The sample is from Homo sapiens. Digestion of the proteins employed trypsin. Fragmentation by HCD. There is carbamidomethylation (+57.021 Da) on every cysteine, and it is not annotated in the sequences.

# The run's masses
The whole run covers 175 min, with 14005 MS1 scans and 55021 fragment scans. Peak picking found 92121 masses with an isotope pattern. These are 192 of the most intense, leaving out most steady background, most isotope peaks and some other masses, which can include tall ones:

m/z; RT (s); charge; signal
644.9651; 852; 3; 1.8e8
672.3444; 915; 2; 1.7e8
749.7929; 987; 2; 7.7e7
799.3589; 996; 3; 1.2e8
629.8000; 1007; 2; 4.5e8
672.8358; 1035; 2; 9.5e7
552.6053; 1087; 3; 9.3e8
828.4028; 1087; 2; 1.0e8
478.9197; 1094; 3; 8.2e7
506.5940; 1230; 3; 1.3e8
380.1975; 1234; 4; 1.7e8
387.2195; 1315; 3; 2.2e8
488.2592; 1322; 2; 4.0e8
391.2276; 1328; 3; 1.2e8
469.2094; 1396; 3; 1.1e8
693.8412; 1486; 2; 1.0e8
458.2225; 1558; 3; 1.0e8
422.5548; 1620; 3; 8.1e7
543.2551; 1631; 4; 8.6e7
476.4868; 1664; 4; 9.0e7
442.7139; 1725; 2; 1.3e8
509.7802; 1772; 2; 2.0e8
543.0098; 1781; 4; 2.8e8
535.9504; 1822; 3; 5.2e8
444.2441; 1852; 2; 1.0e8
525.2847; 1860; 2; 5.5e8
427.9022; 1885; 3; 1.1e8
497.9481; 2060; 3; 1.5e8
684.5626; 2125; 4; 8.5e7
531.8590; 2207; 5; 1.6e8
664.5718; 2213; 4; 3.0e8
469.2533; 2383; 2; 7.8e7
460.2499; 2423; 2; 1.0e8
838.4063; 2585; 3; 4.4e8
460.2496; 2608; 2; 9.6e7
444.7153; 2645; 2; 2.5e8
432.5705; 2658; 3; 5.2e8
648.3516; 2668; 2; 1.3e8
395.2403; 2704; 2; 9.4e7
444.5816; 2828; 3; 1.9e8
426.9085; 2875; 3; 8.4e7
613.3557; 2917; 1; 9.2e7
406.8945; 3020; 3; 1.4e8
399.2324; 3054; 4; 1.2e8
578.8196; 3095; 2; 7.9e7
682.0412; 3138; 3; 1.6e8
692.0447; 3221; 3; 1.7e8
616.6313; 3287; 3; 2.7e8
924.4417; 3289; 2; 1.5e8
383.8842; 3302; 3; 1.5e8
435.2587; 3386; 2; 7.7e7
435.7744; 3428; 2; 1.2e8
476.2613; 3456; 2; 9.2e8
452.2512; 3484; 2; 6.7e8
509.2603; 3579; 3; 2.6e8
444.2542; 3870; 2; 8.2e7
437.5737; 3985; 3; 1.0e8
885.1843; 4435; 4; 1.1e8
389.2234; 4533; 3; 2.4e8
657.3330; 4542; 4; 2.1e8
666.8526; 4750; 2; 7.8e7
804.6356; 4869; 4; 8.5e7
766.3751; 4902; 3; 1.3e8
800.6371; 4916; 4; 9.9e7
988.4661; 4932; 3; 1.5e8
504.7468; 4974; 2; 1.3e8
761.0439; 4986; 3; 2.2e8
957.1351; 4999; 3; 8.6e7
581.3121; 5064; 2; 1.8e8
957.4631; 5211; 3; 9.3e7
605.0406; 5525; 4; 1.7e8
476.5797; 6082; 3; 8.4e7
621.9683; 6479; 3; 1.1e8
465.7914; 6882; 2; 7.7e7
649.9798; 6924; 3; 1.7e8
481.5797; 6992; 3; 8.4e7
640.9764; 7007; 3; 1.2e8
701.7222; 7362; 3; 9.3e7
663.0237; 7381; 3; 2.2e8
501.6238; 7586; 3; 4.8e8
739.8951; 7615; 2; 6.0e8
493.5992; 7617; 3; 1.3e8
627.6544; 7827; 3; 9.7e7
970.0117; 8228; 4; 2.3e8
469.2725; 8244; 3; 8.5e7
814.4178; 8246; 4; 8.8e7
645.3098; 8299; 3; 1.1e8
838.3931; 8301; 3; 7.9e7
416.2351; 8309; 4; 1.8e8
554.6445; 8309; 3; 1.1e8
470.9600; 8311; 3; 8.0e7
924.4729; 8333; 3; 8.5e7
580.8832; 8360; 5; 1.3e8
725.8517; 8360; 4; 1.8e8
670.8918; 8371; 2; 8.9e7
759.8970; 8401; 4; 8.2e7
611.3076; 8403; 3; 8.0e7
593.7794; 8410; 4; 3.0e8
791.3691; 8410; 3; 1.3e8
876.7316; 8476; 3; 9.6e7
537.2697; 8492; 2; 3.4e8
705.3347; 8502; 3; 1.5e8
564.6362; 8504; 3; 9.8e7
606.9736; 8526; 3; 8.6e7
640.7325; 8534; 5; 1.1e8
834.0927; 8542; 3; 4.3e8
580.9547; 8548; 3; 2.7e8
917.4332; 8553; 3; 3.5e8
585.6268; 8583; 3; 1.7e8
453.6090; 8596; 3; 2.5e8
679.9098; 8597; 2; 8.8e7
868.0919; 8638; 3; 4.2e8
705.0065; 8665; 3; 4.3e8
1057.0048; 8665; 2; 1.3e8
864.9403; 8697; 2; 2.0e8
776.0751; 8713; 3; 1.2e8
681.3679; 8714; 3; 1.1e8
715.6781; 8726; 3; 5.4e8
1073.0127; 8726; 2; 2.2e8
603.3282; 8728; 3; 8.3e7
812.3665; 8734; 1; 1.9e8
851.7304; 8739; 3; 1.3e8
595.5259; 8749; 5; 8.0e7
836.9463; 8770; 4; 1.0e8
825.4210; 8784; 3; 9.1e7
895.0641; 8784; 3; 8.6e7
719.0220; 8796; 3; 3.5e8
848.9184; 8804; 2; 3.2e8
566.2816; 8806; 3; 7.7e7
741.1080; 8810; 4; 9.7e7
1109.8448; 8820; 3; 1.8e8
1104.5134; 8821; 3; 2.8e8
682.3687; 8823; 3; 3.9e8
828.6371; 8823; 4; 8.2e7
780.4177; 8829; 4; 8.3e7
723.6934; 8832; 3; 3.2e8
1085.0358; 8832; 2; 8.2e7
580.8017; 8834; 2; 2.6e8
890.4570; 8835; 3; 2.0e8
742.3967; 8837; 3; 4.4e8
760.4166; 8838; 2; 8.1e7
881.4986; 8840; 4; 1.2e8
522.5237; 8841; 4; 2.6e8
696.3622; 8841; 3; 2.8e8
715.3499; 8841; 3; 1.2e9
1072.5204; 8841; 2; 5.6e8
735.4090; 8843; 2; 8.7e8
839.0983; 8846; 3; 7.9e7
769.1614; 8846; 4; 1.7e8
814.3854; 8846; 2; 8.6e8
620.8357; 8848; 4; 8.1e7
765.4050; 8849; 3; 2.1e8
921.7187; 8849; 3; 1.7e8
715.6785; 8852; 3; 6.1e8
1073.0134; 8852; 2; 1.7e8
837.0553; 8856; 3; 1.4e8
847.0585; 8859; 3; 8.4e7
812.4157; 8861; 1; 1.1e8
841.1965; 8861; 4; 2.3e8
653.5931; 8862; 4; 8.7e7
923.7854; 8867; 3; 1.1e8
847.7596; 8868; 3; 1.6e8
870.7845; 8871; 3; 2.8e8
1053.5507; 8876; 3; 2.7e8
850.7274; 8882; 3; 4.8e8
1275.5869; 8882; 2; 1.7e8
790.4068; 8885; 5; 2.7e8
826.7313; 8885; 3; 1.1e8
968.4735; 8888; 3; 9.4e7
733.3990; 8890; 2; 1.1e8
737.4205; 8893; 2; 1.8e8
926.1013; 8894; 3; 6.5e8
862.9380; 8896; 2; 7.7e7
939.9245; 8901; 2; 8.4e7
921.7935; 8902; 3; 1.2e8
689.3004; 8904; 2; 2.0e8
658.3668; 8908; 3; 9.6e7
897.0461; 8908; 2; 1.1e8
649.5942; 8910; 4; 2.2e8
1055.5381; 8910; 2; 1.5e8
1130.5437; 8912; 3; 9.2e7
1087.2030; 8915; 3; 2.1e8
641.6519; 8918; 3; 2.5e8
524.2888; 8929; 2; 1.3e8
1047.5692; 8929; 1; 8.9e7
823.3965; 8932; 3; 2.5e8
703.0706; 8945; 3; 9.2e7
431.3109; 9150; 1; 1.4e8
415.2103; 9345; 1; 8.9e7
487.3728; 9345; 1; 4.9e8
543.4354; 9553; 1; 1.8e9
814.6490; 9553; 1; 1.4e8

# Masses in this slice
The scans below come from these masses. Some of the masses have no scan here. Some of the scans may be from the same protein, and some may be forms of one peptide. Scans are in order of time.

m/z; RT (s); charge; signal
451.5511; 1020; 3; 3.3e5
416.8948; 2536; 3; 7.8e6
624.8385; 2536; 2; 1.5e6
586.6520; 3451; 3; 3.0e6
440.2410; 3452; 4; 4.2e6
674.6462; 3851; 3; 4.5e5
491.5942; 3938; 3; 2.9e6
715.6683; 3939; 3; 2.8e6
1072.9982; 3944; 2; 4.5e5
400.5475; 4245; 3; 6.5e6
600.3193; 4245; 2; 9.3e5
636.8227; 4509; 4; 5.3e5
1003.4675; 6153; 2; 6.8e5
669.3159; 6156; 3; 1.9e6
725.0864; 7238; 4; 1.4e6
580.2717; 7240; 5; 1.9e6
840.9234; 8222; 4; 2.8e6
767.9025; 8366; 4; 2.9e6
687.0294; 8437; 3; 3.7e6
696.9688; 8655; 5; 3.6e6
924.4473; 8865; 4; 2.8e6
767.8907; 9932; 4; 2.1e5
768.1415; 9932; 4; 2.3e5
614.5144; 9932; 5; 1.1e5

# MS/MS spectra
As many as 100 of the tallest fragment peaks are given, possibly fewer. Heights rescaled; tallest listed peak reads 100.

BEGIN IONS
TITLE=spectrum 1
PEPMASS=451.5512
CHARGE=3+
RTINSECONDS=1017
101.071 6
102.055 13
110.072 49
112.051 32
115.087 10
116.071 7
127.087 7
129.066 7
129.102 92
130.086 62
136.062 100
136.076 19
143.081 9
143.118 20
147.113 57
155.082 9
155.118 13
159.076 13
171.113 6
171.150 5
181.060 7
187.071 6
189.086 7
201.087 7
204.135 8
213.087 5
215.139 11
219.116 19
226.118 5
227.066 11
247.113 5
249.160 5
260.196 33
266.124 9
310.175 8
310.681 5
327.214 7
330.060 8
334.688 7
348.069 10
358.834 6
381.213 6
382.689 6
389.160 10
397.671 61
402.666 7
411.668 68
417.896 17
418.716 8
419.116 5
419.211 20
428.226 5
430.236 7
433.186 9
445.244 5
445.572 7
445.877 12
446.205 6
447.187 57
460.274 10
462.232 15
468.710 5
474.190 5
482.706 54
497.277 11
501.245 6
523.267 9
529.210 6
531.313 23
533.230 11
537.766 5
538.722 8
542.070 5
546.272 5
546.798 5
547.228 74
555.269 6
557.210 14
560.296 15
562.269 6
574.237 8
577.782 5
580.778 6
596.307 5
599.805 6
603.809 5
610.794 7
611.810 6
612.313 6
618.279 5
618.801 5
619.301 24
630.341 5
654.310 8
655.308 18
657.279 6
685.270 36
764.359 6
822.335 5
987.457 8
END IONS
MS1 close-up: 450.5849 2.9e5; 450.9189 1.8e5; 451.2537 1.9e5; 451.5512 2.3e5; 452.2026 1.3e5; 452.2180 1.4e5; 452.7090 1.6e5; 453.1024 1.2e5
Proposed peptide: (-17.03)-QCREQHAAELK
Assignment confidence: 99%
Protein: GRIP1-associated protein 1 (GRIPAP1, Q4V328)
Fragment ions: imm(Q) at 101.071 | imm(E) at 102.055 | imm(H) at 110.072 | y1-H2O at 129.102 | y1-NH3 at 130.086 | y1 at 147.113 | y2 at 260.196 | y6²⁺ at 334.688 | b6-H2O²⁺ at 402.666 | b6²⁺ at 411.668 | p-NH3³⁺ at 445.877 | b7²⁺ at 447.187 | y4 at 460.274 | b8-NH3²⁺ at 474.190 | b8²⁺ at 482.706 | y5 at 531.313 | b9²⁺ at 547.228 | b4 at 557.210 | internal-CREQ at 574.237 | a5 at 657.279 | b5 at 685.270 | b6 at 822.335

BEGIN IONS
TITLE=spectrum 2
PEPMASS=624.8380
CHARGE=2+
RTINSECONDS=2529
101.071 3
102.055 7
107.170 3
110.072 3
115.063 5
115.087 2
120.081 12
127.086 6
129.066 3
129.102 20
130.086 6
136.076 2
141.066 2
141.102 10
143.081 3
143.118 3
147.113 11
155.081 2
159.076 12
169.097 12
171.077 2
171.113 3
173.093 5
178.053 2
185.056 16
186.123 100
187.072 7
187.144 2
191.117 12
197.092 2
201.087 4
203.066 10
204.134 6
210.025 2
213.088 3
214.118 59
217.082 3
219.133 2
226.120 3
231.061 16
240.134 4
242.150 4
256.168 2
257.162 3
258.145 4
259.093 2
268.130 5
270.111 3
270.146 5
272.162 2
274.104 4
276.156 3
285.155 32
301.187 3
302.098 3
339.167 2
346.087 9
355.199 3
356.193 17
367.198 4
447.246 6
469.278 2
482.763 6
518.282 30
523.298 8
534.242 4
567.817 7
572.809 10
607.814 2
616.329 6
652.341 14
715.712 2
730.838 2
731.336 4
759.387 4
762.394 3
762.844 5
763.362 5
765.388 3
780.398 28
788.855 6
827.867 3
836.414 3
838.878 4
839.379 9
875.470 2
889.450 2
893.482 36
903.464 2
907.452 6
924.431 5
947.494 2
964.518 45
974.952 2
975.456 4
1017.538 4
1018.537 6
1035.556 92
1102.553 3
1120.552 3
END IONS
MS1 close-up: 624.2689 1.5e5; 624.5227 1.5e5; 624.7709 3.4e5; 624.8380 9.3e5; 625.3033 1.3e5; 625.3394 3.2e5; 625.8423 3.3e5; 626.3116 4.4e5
Proposed peptide: NVAALQERYGK
Assignment confidence: 99%
Protein: GRIP1-associated protein 1 (GRIPAP1, Q4V328)
Fragment ions: imm(Q) at 101.071 | imm(E) at 102.055 | internal-AA-CO at 115.087 | y1-H2O at 129.102 | y1-NH3 at 130.086 | imm(Y) at 136.076 | internal-AA at 143.081 | internal-VA-CO at 143.118 | y1 at 147.113 | internal-VA at 171.113 | a2 at 186.123 | b2-NH3 at 197.092 | y2 at 204.134 | b2 at 214.118 | internal-LQ at 242.150 | a3 at 257.162 | b3-NH3 at 268.130 | b3 at 285.155 | b4-NH3 at 339.167 | b4 at 356.193 | y3 at 367.198 | y7²⁺ at 447.246 | b5 at 469.278 | y8²⁺ at 482.763 | y9²⁺ at 518.282 | y4 at 523.298 | y10²⁺ at 567.817 | p-NH3²⁺ at 616.329 | y5 at 652.341 | y6-H2O at 762.394 | y6 at 780.398 | y7-H2O at 875.470 | y7 at 893.482 | y8-NH3 at 947.494 | y8 at 964.518 | y9-H2O at 1017.538 | y9-NH3 at 1018.537 | y9 at 1035.556 | b10 at 1102.553

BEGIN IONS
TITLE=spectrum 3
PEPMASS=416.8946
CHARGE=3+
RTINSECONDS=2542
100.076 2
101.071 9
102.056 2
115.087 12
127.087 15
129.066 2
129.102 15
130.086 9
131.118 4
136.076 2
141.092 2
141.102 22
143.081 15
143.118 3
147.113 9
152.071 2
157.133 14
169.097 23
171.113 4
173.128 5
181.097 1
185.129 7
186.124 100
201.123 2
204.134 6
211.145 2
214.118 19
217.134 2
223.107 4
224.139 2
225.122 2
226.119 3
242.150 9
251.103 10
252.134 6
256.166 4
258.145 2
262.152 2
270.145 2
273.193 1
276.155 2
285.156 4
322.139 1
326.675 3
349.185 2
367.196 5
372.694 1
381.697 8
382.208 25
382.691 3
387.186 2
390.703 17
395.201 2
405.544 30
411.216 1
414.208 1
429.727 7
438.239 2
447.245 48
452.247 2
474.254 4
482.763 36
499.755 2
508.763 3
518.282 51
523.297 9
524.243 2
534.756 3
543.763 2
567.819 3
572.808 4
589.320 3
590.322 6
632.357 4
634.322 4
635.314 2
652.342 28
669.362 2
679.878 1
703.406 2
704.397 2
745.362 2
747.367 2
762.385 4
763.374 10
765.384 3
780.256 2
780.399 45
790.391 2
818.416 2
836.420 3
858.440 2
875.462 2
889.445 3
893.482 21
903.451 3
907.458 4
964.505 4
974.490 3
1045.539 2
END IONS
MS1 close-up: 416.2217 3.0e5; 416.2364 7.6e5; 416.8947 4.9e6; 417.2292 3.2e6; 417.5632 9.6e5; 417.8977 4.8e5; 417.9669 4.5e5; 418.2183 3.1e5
Same neutral mass as scan 2, in a different charge state and at about the same time. Shared peaks include that scan's y4, y5, y6, y7, y7²⁺, y8²⁺, y9²⁺ and y10²⁺.
Proposed peptide: NVAALQERYGK
Assignment confidence: 99%
Protein: GRIP1-associated protein 1 (GRIPAP1, Q4V328)
Fragment ions: imm(Q) at 101.071 | imm(E) at 102.056 | internal-AA-CO at 115.087 | y1-H2O at 129.102 | y1-NH3 at 130.086 | imm(Y) at 136.076 | internal-AA at 143.081 | internal-VA-CO at 143.118 | y1 at 147.113 | internal-AL-CO at 157.133 | internal-VA at 171.113 | internal-AL at 185.129 | a2 at 186.124 | y2 at 204.134 | b2 at 214.118 | internal-LQ at 242.150 | internal-AAL at 256.166 | y4²⁺ at 262.152 | b3 at 285.156 | y5²⁺ at 326.675 | y3-H2O at 349.185 | y3 at 367.196 | y6-H2O²⁺ at 381.697 | y6²⁺ at 390.703 | p-NH3³⁺ at 411.216 | internal-QER at 414.208 | y7-H2O²⁺ at 438.239 | y7²⁺ at 447.245 | b5-NH3 at 452.247 | y8-NH3²⁺ at 474.254 | y8²⁺ at 482.763 | y9²⁺ at 518.282 | y4 at 523.297 | y10²⁺ at 567.819 | y5-NH3 at 635.314 | y5 at 652.342 | y6-H2O at 762.385 | y6-NH3 at 763.374 | y6 at 780.399 | y7 at 893.482 | b9 at 1045.539

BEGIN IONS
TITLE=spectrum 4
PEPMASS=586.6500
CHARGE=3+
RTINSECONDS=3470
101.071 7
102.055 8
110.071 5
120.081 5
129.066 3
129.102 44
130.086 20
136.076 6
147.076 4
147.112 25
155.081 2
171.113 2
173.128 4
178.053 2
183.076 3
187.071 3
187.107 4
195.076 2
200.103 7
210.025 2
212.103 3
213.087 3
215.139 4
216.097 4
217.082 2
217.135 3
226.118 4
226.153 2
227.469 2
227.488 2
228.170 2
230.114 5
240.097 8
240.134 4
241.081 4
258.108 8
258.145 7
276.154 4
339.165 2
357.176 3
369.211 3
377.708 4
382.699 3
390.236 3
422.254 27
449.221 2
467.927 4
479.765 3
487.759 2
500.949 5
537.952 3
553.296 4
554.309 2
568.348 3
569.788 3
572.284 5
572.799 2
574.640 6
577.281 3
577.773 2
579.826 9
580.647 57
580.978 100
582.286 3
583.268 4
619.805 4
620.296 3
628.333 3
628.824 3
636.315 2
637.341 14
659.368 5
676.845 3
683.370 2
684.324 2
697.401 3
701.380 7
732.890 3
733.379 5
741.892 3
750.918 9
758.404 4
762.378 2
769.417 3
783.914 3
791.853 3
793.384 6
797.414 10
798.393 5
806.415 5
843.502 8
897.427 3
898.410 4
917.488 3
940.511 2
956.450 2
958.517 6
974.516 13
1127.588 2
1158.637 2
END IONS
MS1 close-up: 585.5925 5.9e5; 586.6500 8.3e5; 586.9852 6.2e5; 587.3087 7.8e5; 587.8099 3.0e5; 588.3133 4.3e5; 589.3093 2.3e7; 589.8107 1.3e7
Proposed peptide: QEVKDTVDGQRILEK
Assignment confidence: 99%
Protein: GRIP1-associated protein 1 (GRIPAP1, Q4V328)
Fragment ions: a1 at 101.071 | imm(E) at 102.055 | y1-H2O at 129.102 | y1-NH3 at 130.086 | y1 at 147.112 | internal-DT at 217.082 | internal-VK at 228.170 | a2 at 230.114 | b2-H2O at 240.097 | b2-NH3 at 241.081 | b2 at 258.108 | y2-H2O at 258.145 | y2 at 276.154 | b3-H2O at 339.165 | b3 at 357.176 | y7²⁺ at 422.254 | b8-H2O²⁺ at 449.221 | y12³⁺ at 467.927 | y8²⁺ at 479.765 | y13³⁺ at 500.949 | y10²⁺ at 579.826 | p-H2O³⁺ at 580.647 | p-NH3³⁺ at 580.978 | b5-H2O at 582.286 | b5-NH3 at 583.268 | b11-H2O²⁺ at 619.805 | b11-NH3²⁺ at 620.296 | y11-H2O²⁺ at 628.333 | b11²⁺ at 628.824 | y11²⁺ at 637.341 | b12-NH3²⁺ at 676.845 | b6-NH3 at 684.324 | y12²⁺ at 701.380 | b13-H2O²⁺ at 732.890 | b13-NH3²⁺ at 733.379 | b13²⁺ at 741.892 | y13²⁺ at 750.918 | b14-H2O²⁺ at 797.414 | b14²⁺ at 806.415 | y7 at 843.502 | b8-H2O at 897.427 | b8-NH3 at 898.410 | y8-H2O at 940.511 | y8 at 958.517 | y10 at 1158.637

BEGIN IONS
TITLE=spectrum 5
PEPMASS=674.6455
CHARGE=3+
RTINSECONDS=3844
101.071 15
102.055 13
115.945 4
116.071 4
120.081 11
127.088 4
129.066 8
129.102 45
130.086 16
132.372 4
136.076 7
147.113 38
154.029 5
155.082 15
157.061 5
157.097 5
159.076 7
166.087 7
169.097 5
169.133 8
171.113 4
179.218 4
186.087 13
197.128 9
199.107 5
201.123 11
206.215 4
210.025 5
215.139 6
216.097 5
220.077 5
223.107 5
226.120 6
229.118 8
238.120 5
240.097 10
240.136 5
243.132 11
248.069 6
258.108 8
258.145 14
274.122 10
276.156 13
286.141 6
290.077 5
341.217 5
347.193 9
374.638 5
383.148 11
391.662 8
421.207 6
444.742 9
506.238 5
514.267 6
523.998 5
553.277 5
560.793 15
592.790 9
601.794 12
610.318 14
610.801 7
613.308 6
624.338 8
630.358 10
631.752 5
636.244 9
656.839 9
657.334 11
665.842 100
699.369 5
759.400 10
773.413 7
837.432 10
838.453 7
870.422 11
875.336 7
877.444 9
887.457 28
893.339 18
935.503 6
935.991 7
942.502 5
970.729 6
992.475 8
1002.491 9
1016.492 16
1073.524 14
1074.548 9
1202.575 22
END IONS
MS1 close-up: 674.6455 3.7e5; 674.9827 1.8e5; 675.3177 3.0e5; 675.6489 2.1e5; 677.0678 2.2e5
Proposed peptide: LCSQM(+15.99)EQLEQENQQLK
Assignment confidence: 99%
Protein: GRIP1-associated protein 1 (GRIPAP1, Q4V328)
Fragment ions: imm(Q) at 101.071 | imm(E) at 102.055 | y1-H2O at 129.102 | y1-NH3 at 130.086 | y1 at 147.113 | b2 at 274.122 | y5 at 630.358 | b5 at 636.244 | y6 at 759.400 | y7-NH3 at 870.422 | b7-H2O at 875.336 | y7 at 887.457 | b7 at 893.339 | y8 at 1016.492

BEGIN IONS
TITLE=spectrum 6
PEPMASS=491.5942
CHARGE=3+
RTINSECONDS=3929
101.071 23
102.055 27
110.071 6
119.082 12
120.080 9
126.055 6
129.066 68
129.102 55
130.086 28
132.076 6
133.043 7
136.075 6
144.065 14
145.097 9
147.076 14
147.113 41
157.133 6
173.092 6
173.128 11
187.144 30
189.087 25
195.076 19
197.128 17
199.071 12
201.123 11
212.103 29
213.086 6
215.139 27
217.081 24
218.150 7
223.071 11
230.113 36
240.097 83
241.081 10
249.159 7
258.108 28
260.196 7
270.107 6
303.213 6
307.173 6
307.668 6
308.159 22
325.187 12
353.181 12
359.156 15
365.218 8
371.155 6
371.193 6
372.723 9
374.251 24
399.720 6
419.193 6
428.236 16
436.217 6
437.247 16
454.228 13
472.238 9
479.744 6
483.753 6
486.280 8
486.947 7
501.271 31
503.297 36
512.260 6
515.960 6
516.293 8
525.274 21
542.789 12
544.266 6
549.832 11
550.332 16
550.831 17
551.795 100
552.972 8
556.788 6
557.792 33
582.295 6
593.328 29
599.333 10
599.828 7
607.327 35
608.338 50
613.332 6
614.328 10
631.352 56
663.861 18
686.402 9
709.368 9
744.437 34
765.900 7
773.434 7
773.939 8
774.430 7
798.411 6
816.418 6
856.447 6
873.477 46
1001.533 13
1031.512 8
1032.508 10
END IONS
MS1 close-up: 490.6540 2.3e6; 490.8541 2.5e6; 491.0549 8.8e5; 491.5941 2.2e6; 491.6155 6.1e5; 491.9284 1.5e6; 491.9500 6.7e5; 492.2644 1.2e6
Proposed peptide: EQLTQELQEARK
Assignment confidence: 99%
Protein: GRIP1-associated protein 1 (GRIPAP1, Q4V328)
Fragment ions: imm(Q) at 101.071 | a1 at 102.055 | y1-H2O at 129.102 | y1-NH3 at 130.086 | y1 at 147.113 | internal-LT-CO at 187.144 | internal-LT-H2O at 197.128 | internal-LT at 215.139 | a2 at 230.113 | b2-H2O at 240.097 | b2-NH3 at 241.081 | b2 at 258.108 | y2 at 303.213 | y5-H2O²⁺ at 307.173 | y5-NH3²⁺ at 307.668 | b3-H2O at 353.181 | internal-TQE at 359.156 | b3 at 371.193 | y6²⁺ at 372.723 | y3 at 374.251 | y7-H2O²⁺ at 428.236 | y7²⁺ at 437.247 | b4-H2O at 454.228 | b4 at 472.238 | y8²⁺ at 501.271 | y4 at 503.297 | y9-H2O²⁺ at 542.789 | y9²⁺ at 551.795 | y10-H2O²⁺ at 599.333 | y10-NH3²⁺ at 599.828 | y10²⁺ at 608.338 | y5-NH3 at 614.328 | y5 at 631.352 | y6 at 744.437 | y7-NH3 at 856.447 | y7 at 873.477 | y8 at 1001.533

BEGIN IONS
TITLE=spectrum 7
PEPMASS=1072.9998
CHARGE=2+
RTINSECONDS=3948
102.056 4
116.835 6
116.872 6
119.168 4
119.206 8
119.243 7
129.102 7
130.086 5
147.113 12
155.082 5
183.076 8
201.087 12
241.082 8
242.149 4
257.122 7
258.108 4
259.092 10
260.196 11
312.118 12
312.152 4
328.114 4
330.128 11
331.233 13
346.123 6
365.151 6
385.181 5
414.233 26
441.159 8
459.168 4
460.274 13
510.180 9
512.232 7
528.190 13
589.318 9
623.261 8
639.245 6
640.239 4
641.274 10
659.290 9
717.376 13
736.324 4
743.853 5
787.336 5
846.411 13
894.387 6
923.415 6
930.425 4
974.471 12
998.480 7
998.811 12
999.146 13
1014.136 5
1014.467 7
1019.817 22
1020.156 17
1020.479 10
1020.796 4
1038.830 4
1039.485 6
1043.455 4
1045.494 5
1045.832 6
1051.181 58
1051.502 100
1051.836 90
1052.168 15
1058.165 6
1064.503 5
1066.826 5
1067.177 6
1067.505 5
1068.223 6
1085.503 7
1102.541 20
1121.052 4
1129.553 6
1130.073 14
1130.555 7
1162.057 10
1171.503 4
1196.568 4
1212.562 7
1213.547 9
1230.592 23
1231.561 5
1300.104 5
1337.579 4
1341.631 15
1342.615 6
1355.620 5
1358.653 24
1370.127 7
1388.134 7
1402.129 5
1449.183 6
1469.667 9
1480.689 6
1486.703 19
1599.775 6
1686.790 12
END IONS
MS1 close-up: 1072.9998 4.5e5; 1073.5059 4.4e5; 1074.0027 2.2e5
Proposed peptide: EAEESLQQQQQEQEEALK
Assignment confidence: 99%
Protein: GRIP1-associated protein 1 (GRIPAP1, Q4V328)
Fragment ions: a1 at 102.056 | y1-H2O at 129.102 | y1-NH3 at 130.086 | y1 at 147.113 | b2-H2O at 183.076 | b2 at 201.087 | y2 at 260.196 | b3-H2O at 312.118 | internal-EES-H2O at 328.114 | b3 at 330.128 | y3 at 331.233 | internal-EES at 346.123 | internal-QQQ at 385.181 | b4-H2O at 441.159 | b4 at 459.168 | y4 at 460.274 | b5-H2O at 528.190 | y5 at 589.318 | b6-H2O at 641.274 | b6 at 659.290 | y6 at 717.376 | y12²⁺ at 743.853 | b7 at 787.336 | y7 at 846.411 | y8 at 974.471 | b9 at 1043.455 | p-NH3²⁺ at 1064.503 | y9-NH3 at 1085.503 | y9 at 1102.541 | b10 at 1171.503 | y10-H2O at 1212.562 | y10-NH3 at 1213.547 | y10 at 1230.592 | y11-NH3 at 1341.631 | y11 at 1358.653 | y12-NH3 at 1469.667 | y12 at 1486.703 | y13 at 1599.775

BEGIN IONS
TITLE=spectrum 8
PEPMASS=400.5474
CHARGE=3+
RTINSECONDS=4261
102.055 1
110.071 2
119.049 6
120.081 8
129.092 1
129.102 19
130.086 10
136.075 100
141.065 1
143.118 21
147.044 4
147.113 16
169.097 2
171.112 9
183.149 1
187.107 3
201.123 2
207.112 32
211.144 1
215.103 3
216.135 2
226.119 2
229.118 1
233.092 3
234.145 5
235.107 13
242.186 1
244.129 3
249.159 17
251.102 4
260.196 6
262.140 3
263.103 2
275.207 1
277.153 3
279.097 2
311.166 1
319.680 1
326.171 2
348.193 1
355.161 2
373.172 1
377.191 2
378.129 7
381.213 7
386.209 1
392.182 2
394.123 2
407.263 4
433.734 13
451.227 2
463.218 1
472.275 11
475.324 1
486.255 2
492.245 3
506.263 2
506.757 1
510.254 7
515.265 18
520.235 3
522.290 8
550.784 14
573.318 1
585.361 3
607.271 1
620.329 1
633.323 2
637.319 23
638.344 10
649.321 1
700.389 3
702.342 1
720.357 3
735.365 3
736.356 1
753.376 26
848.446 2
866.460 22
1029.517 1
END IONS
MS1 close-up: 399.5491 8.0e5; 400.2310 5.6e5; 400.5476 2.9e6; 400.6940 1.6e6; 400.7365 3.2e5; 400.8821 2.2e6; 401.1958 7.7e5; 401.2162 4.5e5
Proposed peptide: VAYLDKEFSK
Assignment confidence: 99%
Protein: GRIP1-associated protein 1 (GRIPAP1, Q4V328)
Fragment ions: imm(E) at 102.055 | imm(F) at 120.081 | y1-H2O at 129.102 | y1-NH3 at 130.086 | imm(Y) at 136.075 | a2 at 143.118 | y1 at 147.113 | b2 at 171.112 | internal-LD-CO at 201.123 | internal-AY-CO at 207.112 | y2-H2O at 216.135 | internal-LD at 229.118 | y2 at 234.145 | internal-AY at 235.107 | internal-DK at 244.129 | internal-YL-CO at 249.159 | internal-YL at 277.153 | y5-NH3²⁺ at 311.166 | y5²⁺ at 319.680 | internal-AYL at 348.193 | internal-DKE-H2O at 355.161 | internal-DKE at 373.172 | y6²⁺ at 377.191 | y3 at 381.213 | internal-YLD at 392.182 | y7²⁺ at 433.734 | internal-AYLD at 463.218 | internal-LDKE at 486.255 | y4-H2O at 492.245 | y8-H2O²⁺ at 506.263 | y4 at 510.254 | y8²⁺ at 515.265 | y9²⁺ at 550.784 | y5 at 638.344 | y6-H2O at 735.365 | y6-NH3 at 736.356 | y6 at 753.376 | y7-H2O at 848.446 | y7 at 866.460 | y8 at 1029.517

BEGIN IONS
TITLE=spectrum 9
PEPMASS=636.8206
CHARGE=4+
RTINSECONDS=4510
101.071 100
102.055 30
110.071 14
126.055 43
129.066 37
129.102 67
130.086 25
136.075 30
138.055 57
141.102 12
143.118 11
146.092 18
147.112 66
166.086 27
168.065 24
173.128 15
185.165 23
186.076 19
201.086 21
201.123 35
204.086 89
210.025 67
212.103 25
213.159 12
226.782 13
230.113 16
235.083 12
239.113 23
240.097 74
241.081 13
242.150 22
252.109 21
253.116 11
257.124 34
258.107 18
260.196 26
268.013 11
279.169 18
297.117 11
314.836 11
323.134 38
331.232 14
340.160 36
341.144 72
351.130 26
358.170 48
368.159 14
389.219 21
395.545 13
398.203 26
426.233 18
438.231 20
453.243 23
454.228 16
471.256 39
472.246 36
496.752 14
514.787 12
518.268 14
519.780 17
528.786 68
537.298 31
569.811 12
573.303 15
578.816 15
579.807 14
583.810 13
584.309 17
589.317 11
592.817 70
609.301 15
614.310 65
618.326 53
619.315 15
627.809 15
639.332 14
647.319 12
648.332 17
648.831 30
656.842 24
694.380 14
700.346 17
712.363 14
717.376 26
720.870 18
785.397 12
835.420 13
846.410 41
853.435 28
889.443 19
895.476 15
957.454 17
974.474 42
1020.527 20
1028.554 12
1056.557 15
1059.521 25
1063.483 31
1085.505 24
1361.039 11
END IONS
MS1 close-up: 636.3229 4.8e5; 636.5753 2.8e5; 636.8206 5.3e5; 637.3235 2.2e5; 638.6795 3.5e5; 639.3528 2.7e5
Proposed peptide: RLKEAEESLQQQQ(+0.98)QEQEEALK with an M+1 precursor
Assignment confidence: 60%
Runners-up: RLKEAEESLQQQ(+0.98)QQEQEEALK with an M+1 precursor (prob. 15%); RLKEAEESLQQQQQEQEEALK with an M+2 precursor (prob. 15%)
Protein: GRIP1-associated protein 1 (GRIPAP1, Q4V328)
Fragment ions, assuming the first: imm(Q) at 101.071 | imm(E) at 102.055 | y1-H2O at 129.102 | y1-NH3 at 130.086 | y1 at 147.112 | y2 at 260.196 | y3 at 331.232 | b10³⁺ at 395.545 | b11³⁺ at 438.231 | b8²⁺ at 472.246 | b9-H2O²⁺ at 519.780 | b9²⁺ at 528.786 | b10-H2O²⁺ at 583.810 | b10-NH3²⁺ at 584.309 | y5 at 589.317 | b10²⁺ at 592.817 | b11-NH3²⁺ at 648.332 | b11-NH3²⁺ M+1 at 648.831 | b11²⁺ at 656.842 | y6-NH3 at 700.346 | b12-NH3²⁺ at 712.363 | y6 at 717.376 | b12²⁺ at 720.870 | b13²⁺ at 785.397 | y7 at 846.410 | y8-NH3 at 957.454 | y8 at 974.474 | b9 at 1056.557 | y9-H2O at 1085.505

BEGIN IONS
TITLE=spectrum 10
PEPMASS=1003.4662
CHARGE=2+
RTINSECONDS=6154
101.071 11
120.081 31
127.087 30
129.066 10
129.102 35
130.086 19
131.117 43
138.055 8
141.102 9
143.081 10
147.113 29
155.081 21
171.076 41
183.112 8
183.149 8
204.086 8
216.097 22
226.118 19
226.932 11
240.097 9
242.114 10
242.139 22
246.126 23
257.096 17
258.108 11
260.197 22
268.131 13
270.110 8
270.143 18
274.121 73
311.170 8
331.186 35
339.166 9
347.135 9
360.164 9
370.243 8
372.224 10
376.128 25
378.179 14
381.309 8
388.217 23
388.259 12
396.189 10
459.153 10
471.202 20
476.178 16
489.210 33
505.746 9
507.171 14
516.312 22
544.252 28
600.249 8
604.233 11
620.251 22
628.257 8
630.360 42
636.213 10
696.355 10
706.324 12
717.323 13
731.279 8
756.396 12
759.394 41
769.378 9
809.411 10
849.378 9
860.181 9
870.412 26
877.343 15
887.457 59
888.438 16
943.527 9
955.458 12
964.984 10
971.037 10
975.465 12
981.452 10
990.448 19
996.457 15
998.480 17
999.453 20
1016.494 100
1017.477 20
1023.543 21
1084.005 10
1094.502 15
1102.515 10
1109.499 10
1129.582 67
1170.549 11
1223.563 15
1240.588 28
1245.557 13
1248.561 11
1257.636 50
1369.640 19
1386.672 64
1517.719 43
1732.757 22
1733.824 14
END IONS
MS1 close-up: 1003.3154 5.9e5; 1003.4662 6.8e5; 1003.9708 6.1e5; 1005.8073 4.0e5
Relative to scan 5, this peptide measures about 16.00 Da lighter. The peaks in common include that scan's b2, y1, y5, y6, y7 and y8. Moved by the same mass: that scan's b5 to 620.251, b7 to 877.343.
Proposed peptide: LCSQMEQLEQENQQLK
Assignment confidence: 99%
Protein: GRIP1-associated protein 1 (GRIPAP1, Q4V328)
Fragment ions: imm(Q) at 101.071 | y1-H2O at 129.102 | y1-NH3 at 130.086 | y1 at 147.113 | internal-SQ at 216.097 | internal-EQ-H2O at 240.097 | a2 at 246.126 | internal-EQ at 258.108 | y2 at 260.197 | b2 at 274.121 | internal-SQM at 347.135 | y3-H2O at 370.243 | internal-CSQ at 376.128 | y3 at 388.259 | b4-H2O at 471.202 | internal-SQME at 476.178 | b4 at 489.210 | internal-CSQM at 507.171 | y4 at 516.312 | b5 at 620.251 | y5 at 630.360 | b6-H2O at 731.279 | y6 at 759.394 | b7 at 877.343 | y7 at 887.457 | b8 at 990.448 | y8-H2O at 998.480 | y8 at 1016.494 | y9 at 1129.582 | y10 at 1257.636 | y11-NH3 at 1369.640 | y11 at 1386.672 | y12 at 1517.719

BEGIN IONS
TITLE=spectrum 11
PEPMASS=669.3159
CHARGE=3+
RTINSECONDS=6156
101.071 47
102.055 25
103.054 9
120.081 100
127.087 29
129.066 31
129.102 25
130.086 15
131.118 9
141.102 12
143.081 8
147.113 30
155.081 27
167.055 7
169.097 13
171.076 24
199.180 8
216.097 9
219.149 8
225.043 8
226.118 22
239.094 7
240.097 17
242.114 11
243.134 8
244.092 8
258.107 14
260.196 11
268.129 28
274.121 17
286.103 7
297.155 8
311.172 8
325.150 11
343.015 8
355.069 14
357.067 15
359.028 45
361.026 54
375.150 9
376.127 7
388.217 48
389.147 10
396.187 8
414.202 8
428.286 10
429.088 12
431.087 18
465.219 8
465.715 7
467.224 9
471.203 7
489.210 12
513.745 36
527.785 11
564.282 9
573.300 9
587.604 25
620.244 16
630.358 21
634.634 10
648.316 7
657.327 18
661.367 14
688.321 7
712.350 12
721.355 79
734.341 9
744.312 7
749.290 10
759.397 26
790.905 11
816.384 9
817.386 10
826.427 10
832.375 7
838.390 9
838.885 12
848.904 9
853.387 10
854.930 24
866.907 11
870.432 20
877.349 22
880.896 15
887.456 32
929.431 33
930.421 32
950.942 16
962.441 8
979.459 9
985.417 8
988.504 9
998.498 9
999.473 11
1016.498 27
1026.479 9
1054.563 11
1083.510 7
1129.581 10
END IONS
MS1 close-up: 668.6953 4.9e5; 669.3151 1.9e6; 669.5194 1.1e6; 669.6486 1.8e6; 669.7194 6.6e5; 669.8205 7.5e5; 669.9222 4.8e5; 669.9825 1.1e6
The same neutral mass as scan 10, at another charge and at about the same time. Recurring here: scan 10's b7, y1, y2, y5, y6, y7, y8 and y9.
Proposed peptide: LCSQMEQLEQENQQLK
Assignment confidence: 99%
Protein: GRIP1-associated protein 1 (GRIPAP1, Q4V328)
Fragment ions: imm(Q) at 101.071 | imm(E) at 102.055 | y1-H2O at 129.102 | y1-NH3 at 130.086 | y1 at 147.113 | y2 at 260.196 | b2 at 274.121 | b4-H2O at 471.203 | b4 at 489.210 | b5 at 620.244 | y5 at 630.358 | b6 at 749.290 | y6 at 759.397 | y14²⁺ at 866.907 | y7-NH3 at 870.432 | b7 at 877.349 | y7 at 887.456 | y8-H2O at 998.498 | y8-NH3 at 999.473 | y8 at 1016.498 | y9 at 1129.581

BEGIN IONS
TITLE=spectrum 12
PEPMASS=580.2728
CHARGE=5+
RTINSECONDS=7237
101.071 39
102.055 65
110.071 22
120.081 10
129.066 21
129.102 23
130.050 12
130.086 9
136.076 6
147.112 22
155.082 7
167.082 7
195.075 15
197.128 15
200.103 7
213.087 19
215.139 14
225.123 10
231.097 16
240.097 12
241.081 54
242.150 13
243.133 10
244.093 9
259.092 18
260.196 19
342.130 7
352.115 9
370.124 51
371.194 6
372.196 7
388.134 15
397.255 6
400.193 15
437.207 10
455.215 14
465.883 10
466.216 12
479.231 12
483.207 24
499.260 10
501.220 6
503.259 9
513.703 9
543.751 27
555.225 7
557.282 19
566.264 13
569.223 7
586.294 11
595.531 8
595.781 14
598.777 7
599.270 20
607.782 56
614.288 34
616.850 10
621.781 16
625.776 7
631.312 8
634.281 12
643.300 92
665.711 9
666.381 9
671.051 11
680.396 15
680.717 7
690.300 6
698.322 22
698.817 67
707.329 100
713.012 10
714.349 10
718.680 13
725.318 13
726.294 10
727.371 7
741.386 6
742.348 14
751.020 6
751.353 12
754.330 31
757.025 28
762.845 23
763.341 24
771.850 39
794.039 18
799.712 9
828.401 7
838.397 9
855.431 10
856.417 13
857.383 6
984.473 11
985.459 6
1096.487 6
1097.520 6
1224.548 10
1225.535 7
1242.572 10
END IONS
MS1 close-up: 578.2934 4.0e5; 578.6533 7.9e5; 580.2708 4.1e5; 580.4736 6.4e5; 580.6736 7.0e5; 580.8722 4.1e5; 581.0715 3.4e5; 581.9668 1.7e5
Proposed peptide: EEELQDVRDQLEQAQEERDCHLK
Assignment confidence: 99%
Protein: GRIP1-associated protein 1 (GRIPAP1, Q4V328)
Fragment ions: imm(Q) at 101.071 | a1 at 102.055 | imm(H) at 110.071 | y1-H2O at 129.102 | y1-NH3 at 130.086 | y1 at 147.112 | internal-QA at 200.103 | internal-EL-CO at 215.139 | internal-EL-H2O at 225.123 | a2 at 231.097 | b2-H2O at 241.081 | internal-LQ at 242.150 | internal-EL at 243.133 | internal-QD at 244.093 | b2 at 259.092 | y2 at 260.196 | b3-H2O at 370.124 | internal-ELQ at 371.194 | b3 at 388.134 | y3 at 397.255 | internal-RDQ at 400.193 | y7²⁺ at 479.231 | b4-H2O at 483.207 | internal-QDVR at 499.260 | b4 at 501.220 | y8²⁺ at 543.751 | y4 at 557.282 | internal-RDCH at 569.223 | y9-H2O²⁺ at 598.777 | y9-NH3²⁺ at 599.270 | y9²⁺ at 607.782 | b10²⁺ at 621.781 | y10²⁺ at 643.300 | y11-H2O²⁺ at 698.322 | y11-NH3²⁺ at 698.817 | y11²⁺ at 707.329 | y17³⁺ at 718.680 | b6-H2O at 726.294 | y18³⁺ at 757.025 | y12-H2O²⁺ at 762.845 | y12-NH3²⁺ at 763.341 | y12²⁺ at 771.850 | y19³⁺ at 799.712 | b9-H2O at 1096.487 | b10-H2O at 1224.548 | b10-NH3 at 1225.535

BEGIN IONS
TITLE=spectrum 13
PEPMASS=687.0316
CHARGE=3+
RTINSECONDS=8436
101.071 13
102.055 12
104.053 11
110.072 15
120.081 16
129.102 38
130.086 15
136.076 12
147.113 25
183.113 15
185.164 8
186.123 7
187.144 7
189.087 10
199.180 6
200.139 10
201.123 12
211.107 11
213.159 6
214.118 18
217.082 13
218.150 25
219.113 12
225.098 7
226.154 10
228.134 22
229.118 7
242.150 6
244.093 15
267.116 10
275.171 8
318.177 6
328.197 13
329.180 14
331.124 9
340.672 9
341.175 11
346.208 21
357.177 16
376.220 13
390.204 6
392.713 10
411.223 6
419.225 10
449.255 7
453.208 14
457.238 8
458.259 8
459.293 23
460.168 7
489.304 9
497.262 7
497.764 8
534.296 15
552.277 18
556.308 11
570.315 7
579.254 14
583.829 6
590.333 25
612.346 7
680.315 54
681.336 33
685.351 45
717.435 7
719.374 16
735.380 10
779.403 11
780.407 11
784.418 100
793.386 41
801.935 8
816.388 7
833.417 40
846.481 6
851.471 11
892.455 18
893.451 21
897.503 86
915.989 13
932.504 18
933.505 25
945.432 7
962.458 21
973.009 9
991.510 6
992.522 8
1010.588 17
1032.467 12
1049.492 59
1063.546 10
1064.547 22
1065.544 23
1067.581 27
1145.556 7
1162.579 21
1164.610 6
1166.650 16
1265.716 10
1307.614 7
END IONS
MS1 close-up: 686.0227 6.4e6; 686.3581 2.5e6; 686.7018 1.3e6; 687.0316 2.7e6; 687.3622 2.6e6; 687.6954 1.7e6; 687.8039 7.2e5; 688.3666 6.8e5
Proposed peptide: KAQEVEVLLSENEMLQAK
Assignment confidence: 99%
Protein: GRIP1-associated protein 1 (GRIPAP1, Q4V328)
Fragment ions: imm(Q) at 101.071 | imm(E) at 102.055 | imm(M) at 104.053 | y1-H2O at 129.102 | y1-NH3 at 130.086 | y1 at 147.113 | b2-NH3 at 183.113 | internal-VL-CO at 185.164 | internal-SE-CO at 189.087 | b2 at 200.139 | y2-NH3 at 201.123 | internal-EV-H2O at 211.107 | internal-VL at 213.159 | internal-SE at 217.082 | y2 at 218.150 | internal-EV at 229.118 | internal-LQ at 242.150 | internal-EN at 244.093 | b3 at 328.197 | y3-NH3 at 329.180 | internal-SEN at 331.124 | y3 at 346.208 | internal-QEV at 357.177 | b7²⁺ at 392.713 | b8²⁺ at 449.255 | b4 at 457.238 | y4 at 459.293 | internal-SENE at 460.168 | b5 at 556.308 | y5 at 590.333 | b6 at 685.351 | y6 at 719.374 | b13²⁺ at 735.380 | b7 at 784.418 | y7-NH3 at 816.388 | y7 at 833.417 | b8 at 897.503 | y8-NH3 at 945.432 | y8 at 962.458 | b9 at 1010.588 | y9-NH3 at 1032.467 | y9 at 1049.492 | y10-NH3 at 1145.556 | y10 at 1162.579

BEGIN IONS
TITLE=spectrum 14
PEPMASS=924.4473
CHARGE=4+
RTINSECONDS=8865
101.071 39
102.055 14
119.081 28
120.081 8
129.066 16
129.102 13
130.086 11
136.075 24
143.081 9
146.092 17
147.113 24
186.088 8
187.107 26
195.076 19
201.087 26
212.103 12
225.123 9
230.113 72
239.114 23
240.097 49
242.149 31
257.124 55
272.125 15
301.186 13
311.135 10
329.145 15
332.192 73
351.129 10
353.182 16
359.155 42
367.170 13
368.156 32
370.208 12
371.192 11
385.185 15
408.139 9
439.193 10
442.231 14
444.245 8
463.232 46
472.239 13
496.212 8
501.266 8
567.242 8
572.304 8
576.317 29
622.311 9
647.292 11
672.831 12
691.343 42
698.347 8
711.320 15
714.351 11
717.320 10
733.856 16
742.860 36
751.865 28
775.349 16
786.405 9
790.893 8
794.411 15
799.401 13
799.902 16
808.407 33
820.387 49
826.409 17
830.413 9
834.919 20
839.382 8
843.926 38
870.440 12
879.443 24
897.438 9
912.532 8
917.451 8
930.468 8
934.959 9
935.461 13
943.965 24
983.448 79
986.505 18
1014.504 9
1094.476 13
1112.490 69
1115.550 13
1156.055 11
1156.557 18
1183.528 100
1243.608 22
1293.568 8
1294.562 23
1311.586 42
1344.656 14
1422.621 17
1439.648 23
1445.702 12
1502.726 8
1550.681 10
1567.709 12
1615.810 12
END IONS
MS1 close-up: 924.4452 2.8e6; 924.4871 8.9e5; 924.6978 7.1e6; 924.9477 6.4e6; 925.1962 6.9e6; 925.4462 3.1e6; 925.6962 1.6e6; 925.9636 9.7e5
Proposed peptide: TQELNMLREQTTGLAAELQQQQAEYEDLMGQK
Assignment confidence: 99%
Protein: GRIP1-associated protein 1 (GRIPAP1, Q4V328)
Fragment ions: imm(Q) at 101.071 | imm(E) at 102.055 | y1-H2O at 129.102 | y1-NH3 at 130.086 | imm(Y) at 136.075 | internal-AA at 143.081 | y1 at 147.113 | internal-GQ at 186.088 | internal-AE at 201.087 | b2-H2O at 212.103 | b2 at 230.113 | internal-LQ at 242.149 | internal-QQ at 257.124 | internal-AAE at 272.125 | internal-QAE-H2O at 311.135 | internal-QAE at 329.145 | y3 at 332.192 | internal-QEL-H2O at 353.182 | b3 at 359.155 | internal-LQQ at 370.208 | internal-QEL at 371.192 | internal-QQQ at 385.185 | internal-YED at 408.139 | internal-AELQ at 442.231 | a4 at 444.245 | y4 at 463.232 | b4 at 472.239 | y5 at 576.317 | b10²⁺ at 622.311 | y11-H2O²⁺ at 647.292 | b11²⁺ at 672.831 | y6 at 691.343 | y12-H2O²⁺ at 711.320 | b12-H2O²⁺ at 714.351 | b6 at 717.320 | b13-H2O²⁺ at 742.860 | b13²⁺ at 751.865 | y13-H2O²⁺ at 775.349 | b14-H2O²⁺ at 799.401 | b14-H2O²⁺ M+1 at 799.902 | b14²⁺ at 808.407 | y7 at 820.387 | b7 at 830.413 | b15-H2O²⁺ at 834.919 | y14-H2O²⁺ at 839.382 | b15²⁺ at 843.926 | b16-H2O²⁺ at 870.440 | b16²⁺ at 879.443 | b17-H2O²⁺ at 934.959 | b17-NH3²⁺ at 935.461 | b17²⁺ at 943.965 | y8 at 983.448 | b8 at 986.505 | y9-H2O at 1094.476 | y9 at 1112.490 | b9 at 1115.550 | y10 at 1183.528 | b10 at 1243.608 | y11-H2O at 1293.568 | y11-NH3 at 1294.562 | y11 at 1311.586 | b11 at 1344.656 | y12-NH3 at 1422.621 | y12 at 1439.648 | b12 at 1445.702 | b13 at 1502.726 | y13-NH3 at 1550.681 | y13 at 1567.709 | b14 at 1615.810

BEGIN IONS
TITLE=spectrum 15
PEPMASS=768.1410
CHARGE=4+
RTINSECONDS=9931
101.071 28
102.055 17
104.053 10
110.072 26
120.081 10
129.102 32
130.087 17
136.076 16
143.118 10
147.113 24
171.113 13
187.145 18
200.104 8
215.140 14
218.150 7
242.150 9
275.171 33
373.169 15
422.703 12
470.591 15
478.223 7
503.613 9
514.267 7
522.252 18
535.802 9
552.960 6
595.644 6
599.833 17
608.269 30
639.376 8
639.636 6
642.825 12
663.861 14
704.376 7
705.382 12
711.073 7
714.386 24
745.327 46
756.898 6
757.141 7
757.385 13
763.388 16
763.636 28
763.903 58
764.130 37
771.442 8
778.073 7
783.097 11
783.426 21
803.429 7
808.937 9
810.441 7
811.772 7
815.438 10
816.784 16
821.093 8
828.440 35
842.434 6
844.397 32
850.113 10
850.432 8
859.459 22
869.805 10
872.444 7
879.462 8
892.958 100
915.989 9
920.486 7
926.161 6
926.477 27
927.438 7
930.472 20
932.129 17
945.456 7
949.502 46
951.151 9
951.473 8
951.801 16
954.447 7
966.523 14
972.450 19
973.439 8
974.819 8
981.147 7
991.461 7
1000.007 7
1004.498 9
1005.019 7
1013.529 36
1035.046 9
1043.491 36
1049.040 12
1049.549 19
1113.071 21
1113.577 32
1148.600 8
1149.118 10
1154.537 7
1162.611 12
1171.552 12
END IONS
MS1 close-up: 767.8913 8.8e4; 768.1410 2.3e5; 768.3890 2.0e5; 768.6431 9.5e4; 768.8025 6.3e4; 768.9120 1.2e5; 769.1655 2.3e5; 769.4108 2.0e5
Proposed peptide: ARTRELETLQQTVEELQAQVHSMDGAK with an M+1 precursor
Assignment confidence: 99%
Protein: GRIP1-associated protein 1 (GRIPAP1, Q4V328)
Fragment ions: imm(Q) at 101.071 | imm(E) at 102.055 | imm(M) at 104.053 | imm(H) at 110.072 | y1-H2O at 129.102 | y1-NH3 at 130.087 | y1 at 147.113 | internal-TL-CO at 187.145 | internal-QA at 200.104 | internal-TL at 215.140 | y2 at 218.150 | internal-LQ at 242.150 | y3 at 275.171 | y7²⁺ at 373.169 | y8²⁺ at 422.703 | y9-NH3²⁺ at 478.223 | y10²⁺ at 522.252 | b9²⁺ at 535.802 | b15³⁺ at 595.644 | b10²⁺ at 599.833 | y6 at 608.269 | y12²⁺ at 642.825 | b11²⁺ at 663.861 | b12-H2O²⁺ at 705.382 | b12²⁺ at 714.386 | y7 at 745.327 | p-H2O⁴⁺ at 763.388 | p-NH3⁴⁺ at 763.636 | b21³⁺ at 821.093 | b14²⁺ at 828.440 | y8 at 844.397 | b22³⁺ at 850.113 | b15²⁺ at 892.958 | y17-NH3²⁺ at 927.438 | b24³⁺ at 932.129 | b16²⁺ at 949.502 | b25³⁺ at 951.151 | y9-H2O at 954.447 | y9 at 972.450 | b26³⁺ at 974.819 | y18-NH3²⁺ at 991.461 | b17-NH3²⁺ at 1005.019 | b17²⁺ at 1013.529 | y10 at 1043.491 | b18²⁺ at 1049.040 | b18²⁺ M+1 at 1049.549 | b19²⁺ at 1113.071 | b19²⁺ M+1 at 1113.577 | y11-NH3 at 1154.537 | b20²⁺ at 1162.611 | y11 at 1171.552

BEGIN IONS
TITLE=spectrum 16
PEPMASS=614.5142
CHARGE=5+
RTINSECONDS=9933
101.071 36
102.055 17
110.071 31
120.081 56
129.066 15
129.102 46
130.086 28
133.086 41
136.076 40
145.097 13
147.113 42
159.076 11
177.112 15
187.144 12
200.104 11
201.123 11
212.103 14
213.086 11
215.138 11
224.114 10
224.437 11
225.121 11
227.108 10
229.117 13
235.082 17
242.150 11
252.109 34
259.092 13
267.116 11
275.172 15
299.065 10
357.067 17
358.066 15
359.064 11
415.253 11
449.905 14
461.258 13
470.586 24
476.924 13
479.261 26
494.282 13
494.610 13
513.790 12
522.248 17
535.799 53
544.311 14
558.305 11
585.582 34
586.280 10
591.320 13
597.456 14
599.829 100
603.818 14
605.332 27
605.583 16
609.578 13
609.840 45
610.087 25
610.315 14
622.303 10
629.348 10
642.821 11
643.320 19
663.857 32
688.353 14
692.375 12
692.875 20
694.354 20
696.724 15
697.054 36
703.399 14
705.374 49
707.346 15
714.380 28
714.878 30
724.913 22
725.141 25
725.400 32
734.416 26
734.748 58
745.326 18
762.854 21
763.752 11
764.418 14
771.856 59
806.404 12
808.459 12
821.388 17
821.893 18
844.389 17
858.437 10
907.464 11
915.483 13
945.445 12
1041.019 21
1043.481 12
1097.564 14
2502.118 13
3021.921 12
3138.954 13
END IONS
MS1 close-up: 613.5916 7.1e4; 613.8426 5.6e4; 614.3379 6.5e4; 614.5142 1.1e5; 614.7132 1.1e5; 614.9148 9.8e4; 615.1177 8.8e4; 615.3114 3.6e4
Proposed peptide: ARTRELETLQQTVEELQAQVHSMDGAK
Assignment confidence: 99%
Protein: GRIP1-associated protein 1 (GRIPAP1, Q4V328)
Fragment ions: imm(Q) at 101.071 | imm(E) at 102.055 | imm(H) at 110.071 | y1-H2O at 129.102 | y1-NH3 at 130.086 | y1 at 147.113 | y2-NH3 at 201.123 | y3 at 275.172 | b8²⁺ at 479.261 | y10²⁺ at 522.248 | b9²⁺ at 535.799 | y11²⁺ at 586.280 | b10-NH3²⁺ at 591.320 | b10²⁺ at 599.829 | y12²⁺ at 642.821 | b11²⁺ at 663.857 | b12-H2O²⁺ at 705.374 | y13²⁺ at 707.346 | b12²⁺ at 714.380 | b12²⁺ M+1 at 714.878 | y7 at 745.326 | y14-H2O²⁺ at 762.854 | y14²⁺ at 771.856 | y15²⁺ at 821.388 | y15²⁺ M+1 at 821.893 | y8 at 844.389 | y10 at 1043.481

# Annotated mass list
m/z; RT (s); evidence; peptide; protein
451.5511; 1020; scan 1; (-17.03)-QCREQHAAELK; GRIPAP1
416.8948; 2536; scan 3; NVAALQERYGK; GRIPAP1
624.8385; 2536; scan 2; NVAALQERYGK; GRIPAP1
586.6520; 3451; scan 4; QEVKDTVDGQRILEK; GRIPAP1
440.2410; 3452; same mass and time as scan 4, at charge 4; QEVKDTVDGQRILEK; GRIPAP1
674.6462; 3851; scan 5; LCSQM(+15.99)EQLEQENQQLK; GRIPAP1
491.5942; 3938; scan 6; EQLTQELQEARK; GRIPAP1
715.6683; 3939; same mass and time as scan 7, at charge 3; EAEESLQQQQQEQEEALK; GRIPAP1
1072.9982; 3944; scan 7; EAEESLQQQQQEQEEALK; GRIPAP1
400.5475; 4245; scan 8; VAYLDKEFSK; GRIPAP1
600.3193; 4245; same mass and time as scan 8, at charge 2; VAYLDKEFSK; GRIPAP1
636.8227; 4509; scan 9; RLKEAEESLQQQQ(+0.98)QEQEEALK with an M+1 precursor (uncertain); GRIPAP1
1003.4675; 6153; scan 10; LCSQMEQLEQENQQLK; GRIPAP1
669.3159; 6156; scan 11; LCSQMEQLEQENQQLK; GRIPAP1
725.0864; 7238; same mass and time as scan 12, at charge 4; EEELQDVRDQLEQAQEERDCHLK; GRIPAP1
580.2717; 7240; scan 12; EEELQDVRDQLEQAQEERDCHLK; GRIPAP1
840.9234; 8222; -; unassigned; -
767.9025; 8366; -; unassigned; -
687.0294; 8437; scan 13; KAQEVEVLLSENEMLQAK; GRIPAP1
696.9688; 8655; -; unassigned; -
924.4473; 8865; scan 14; TQELNMLREQTTGLAAELQQQQAEYEDLMGQK; GRIPAP1
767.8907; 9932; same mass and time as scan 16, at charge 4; ARTRELETLQQTVEELQAQVHSMDGAK; GRIPAP1
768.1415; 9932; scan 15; ARTRELETLQQTVEELQAQVHSMDGAK with an M+1 precursor; GRIPAP1
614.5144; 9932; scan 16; ARTRELETLQQTVEELQAQVHSMDGAK; GRIPAP1

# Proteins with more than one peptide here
- Scans 1, 2, 3, 4, 5, 6, 7, 8, 9, 10, 11, 12, 13, 14, 15 and 16: 12 peptides of GRIP1-associated protein 1 (GRIPAP1, Q4V328). These scans cover residues 45-54, 64-81, 103-118, 150-160, 353-384, 413-424, 496-522, 528-559, 562-584 and 591-605 of its 841 residues.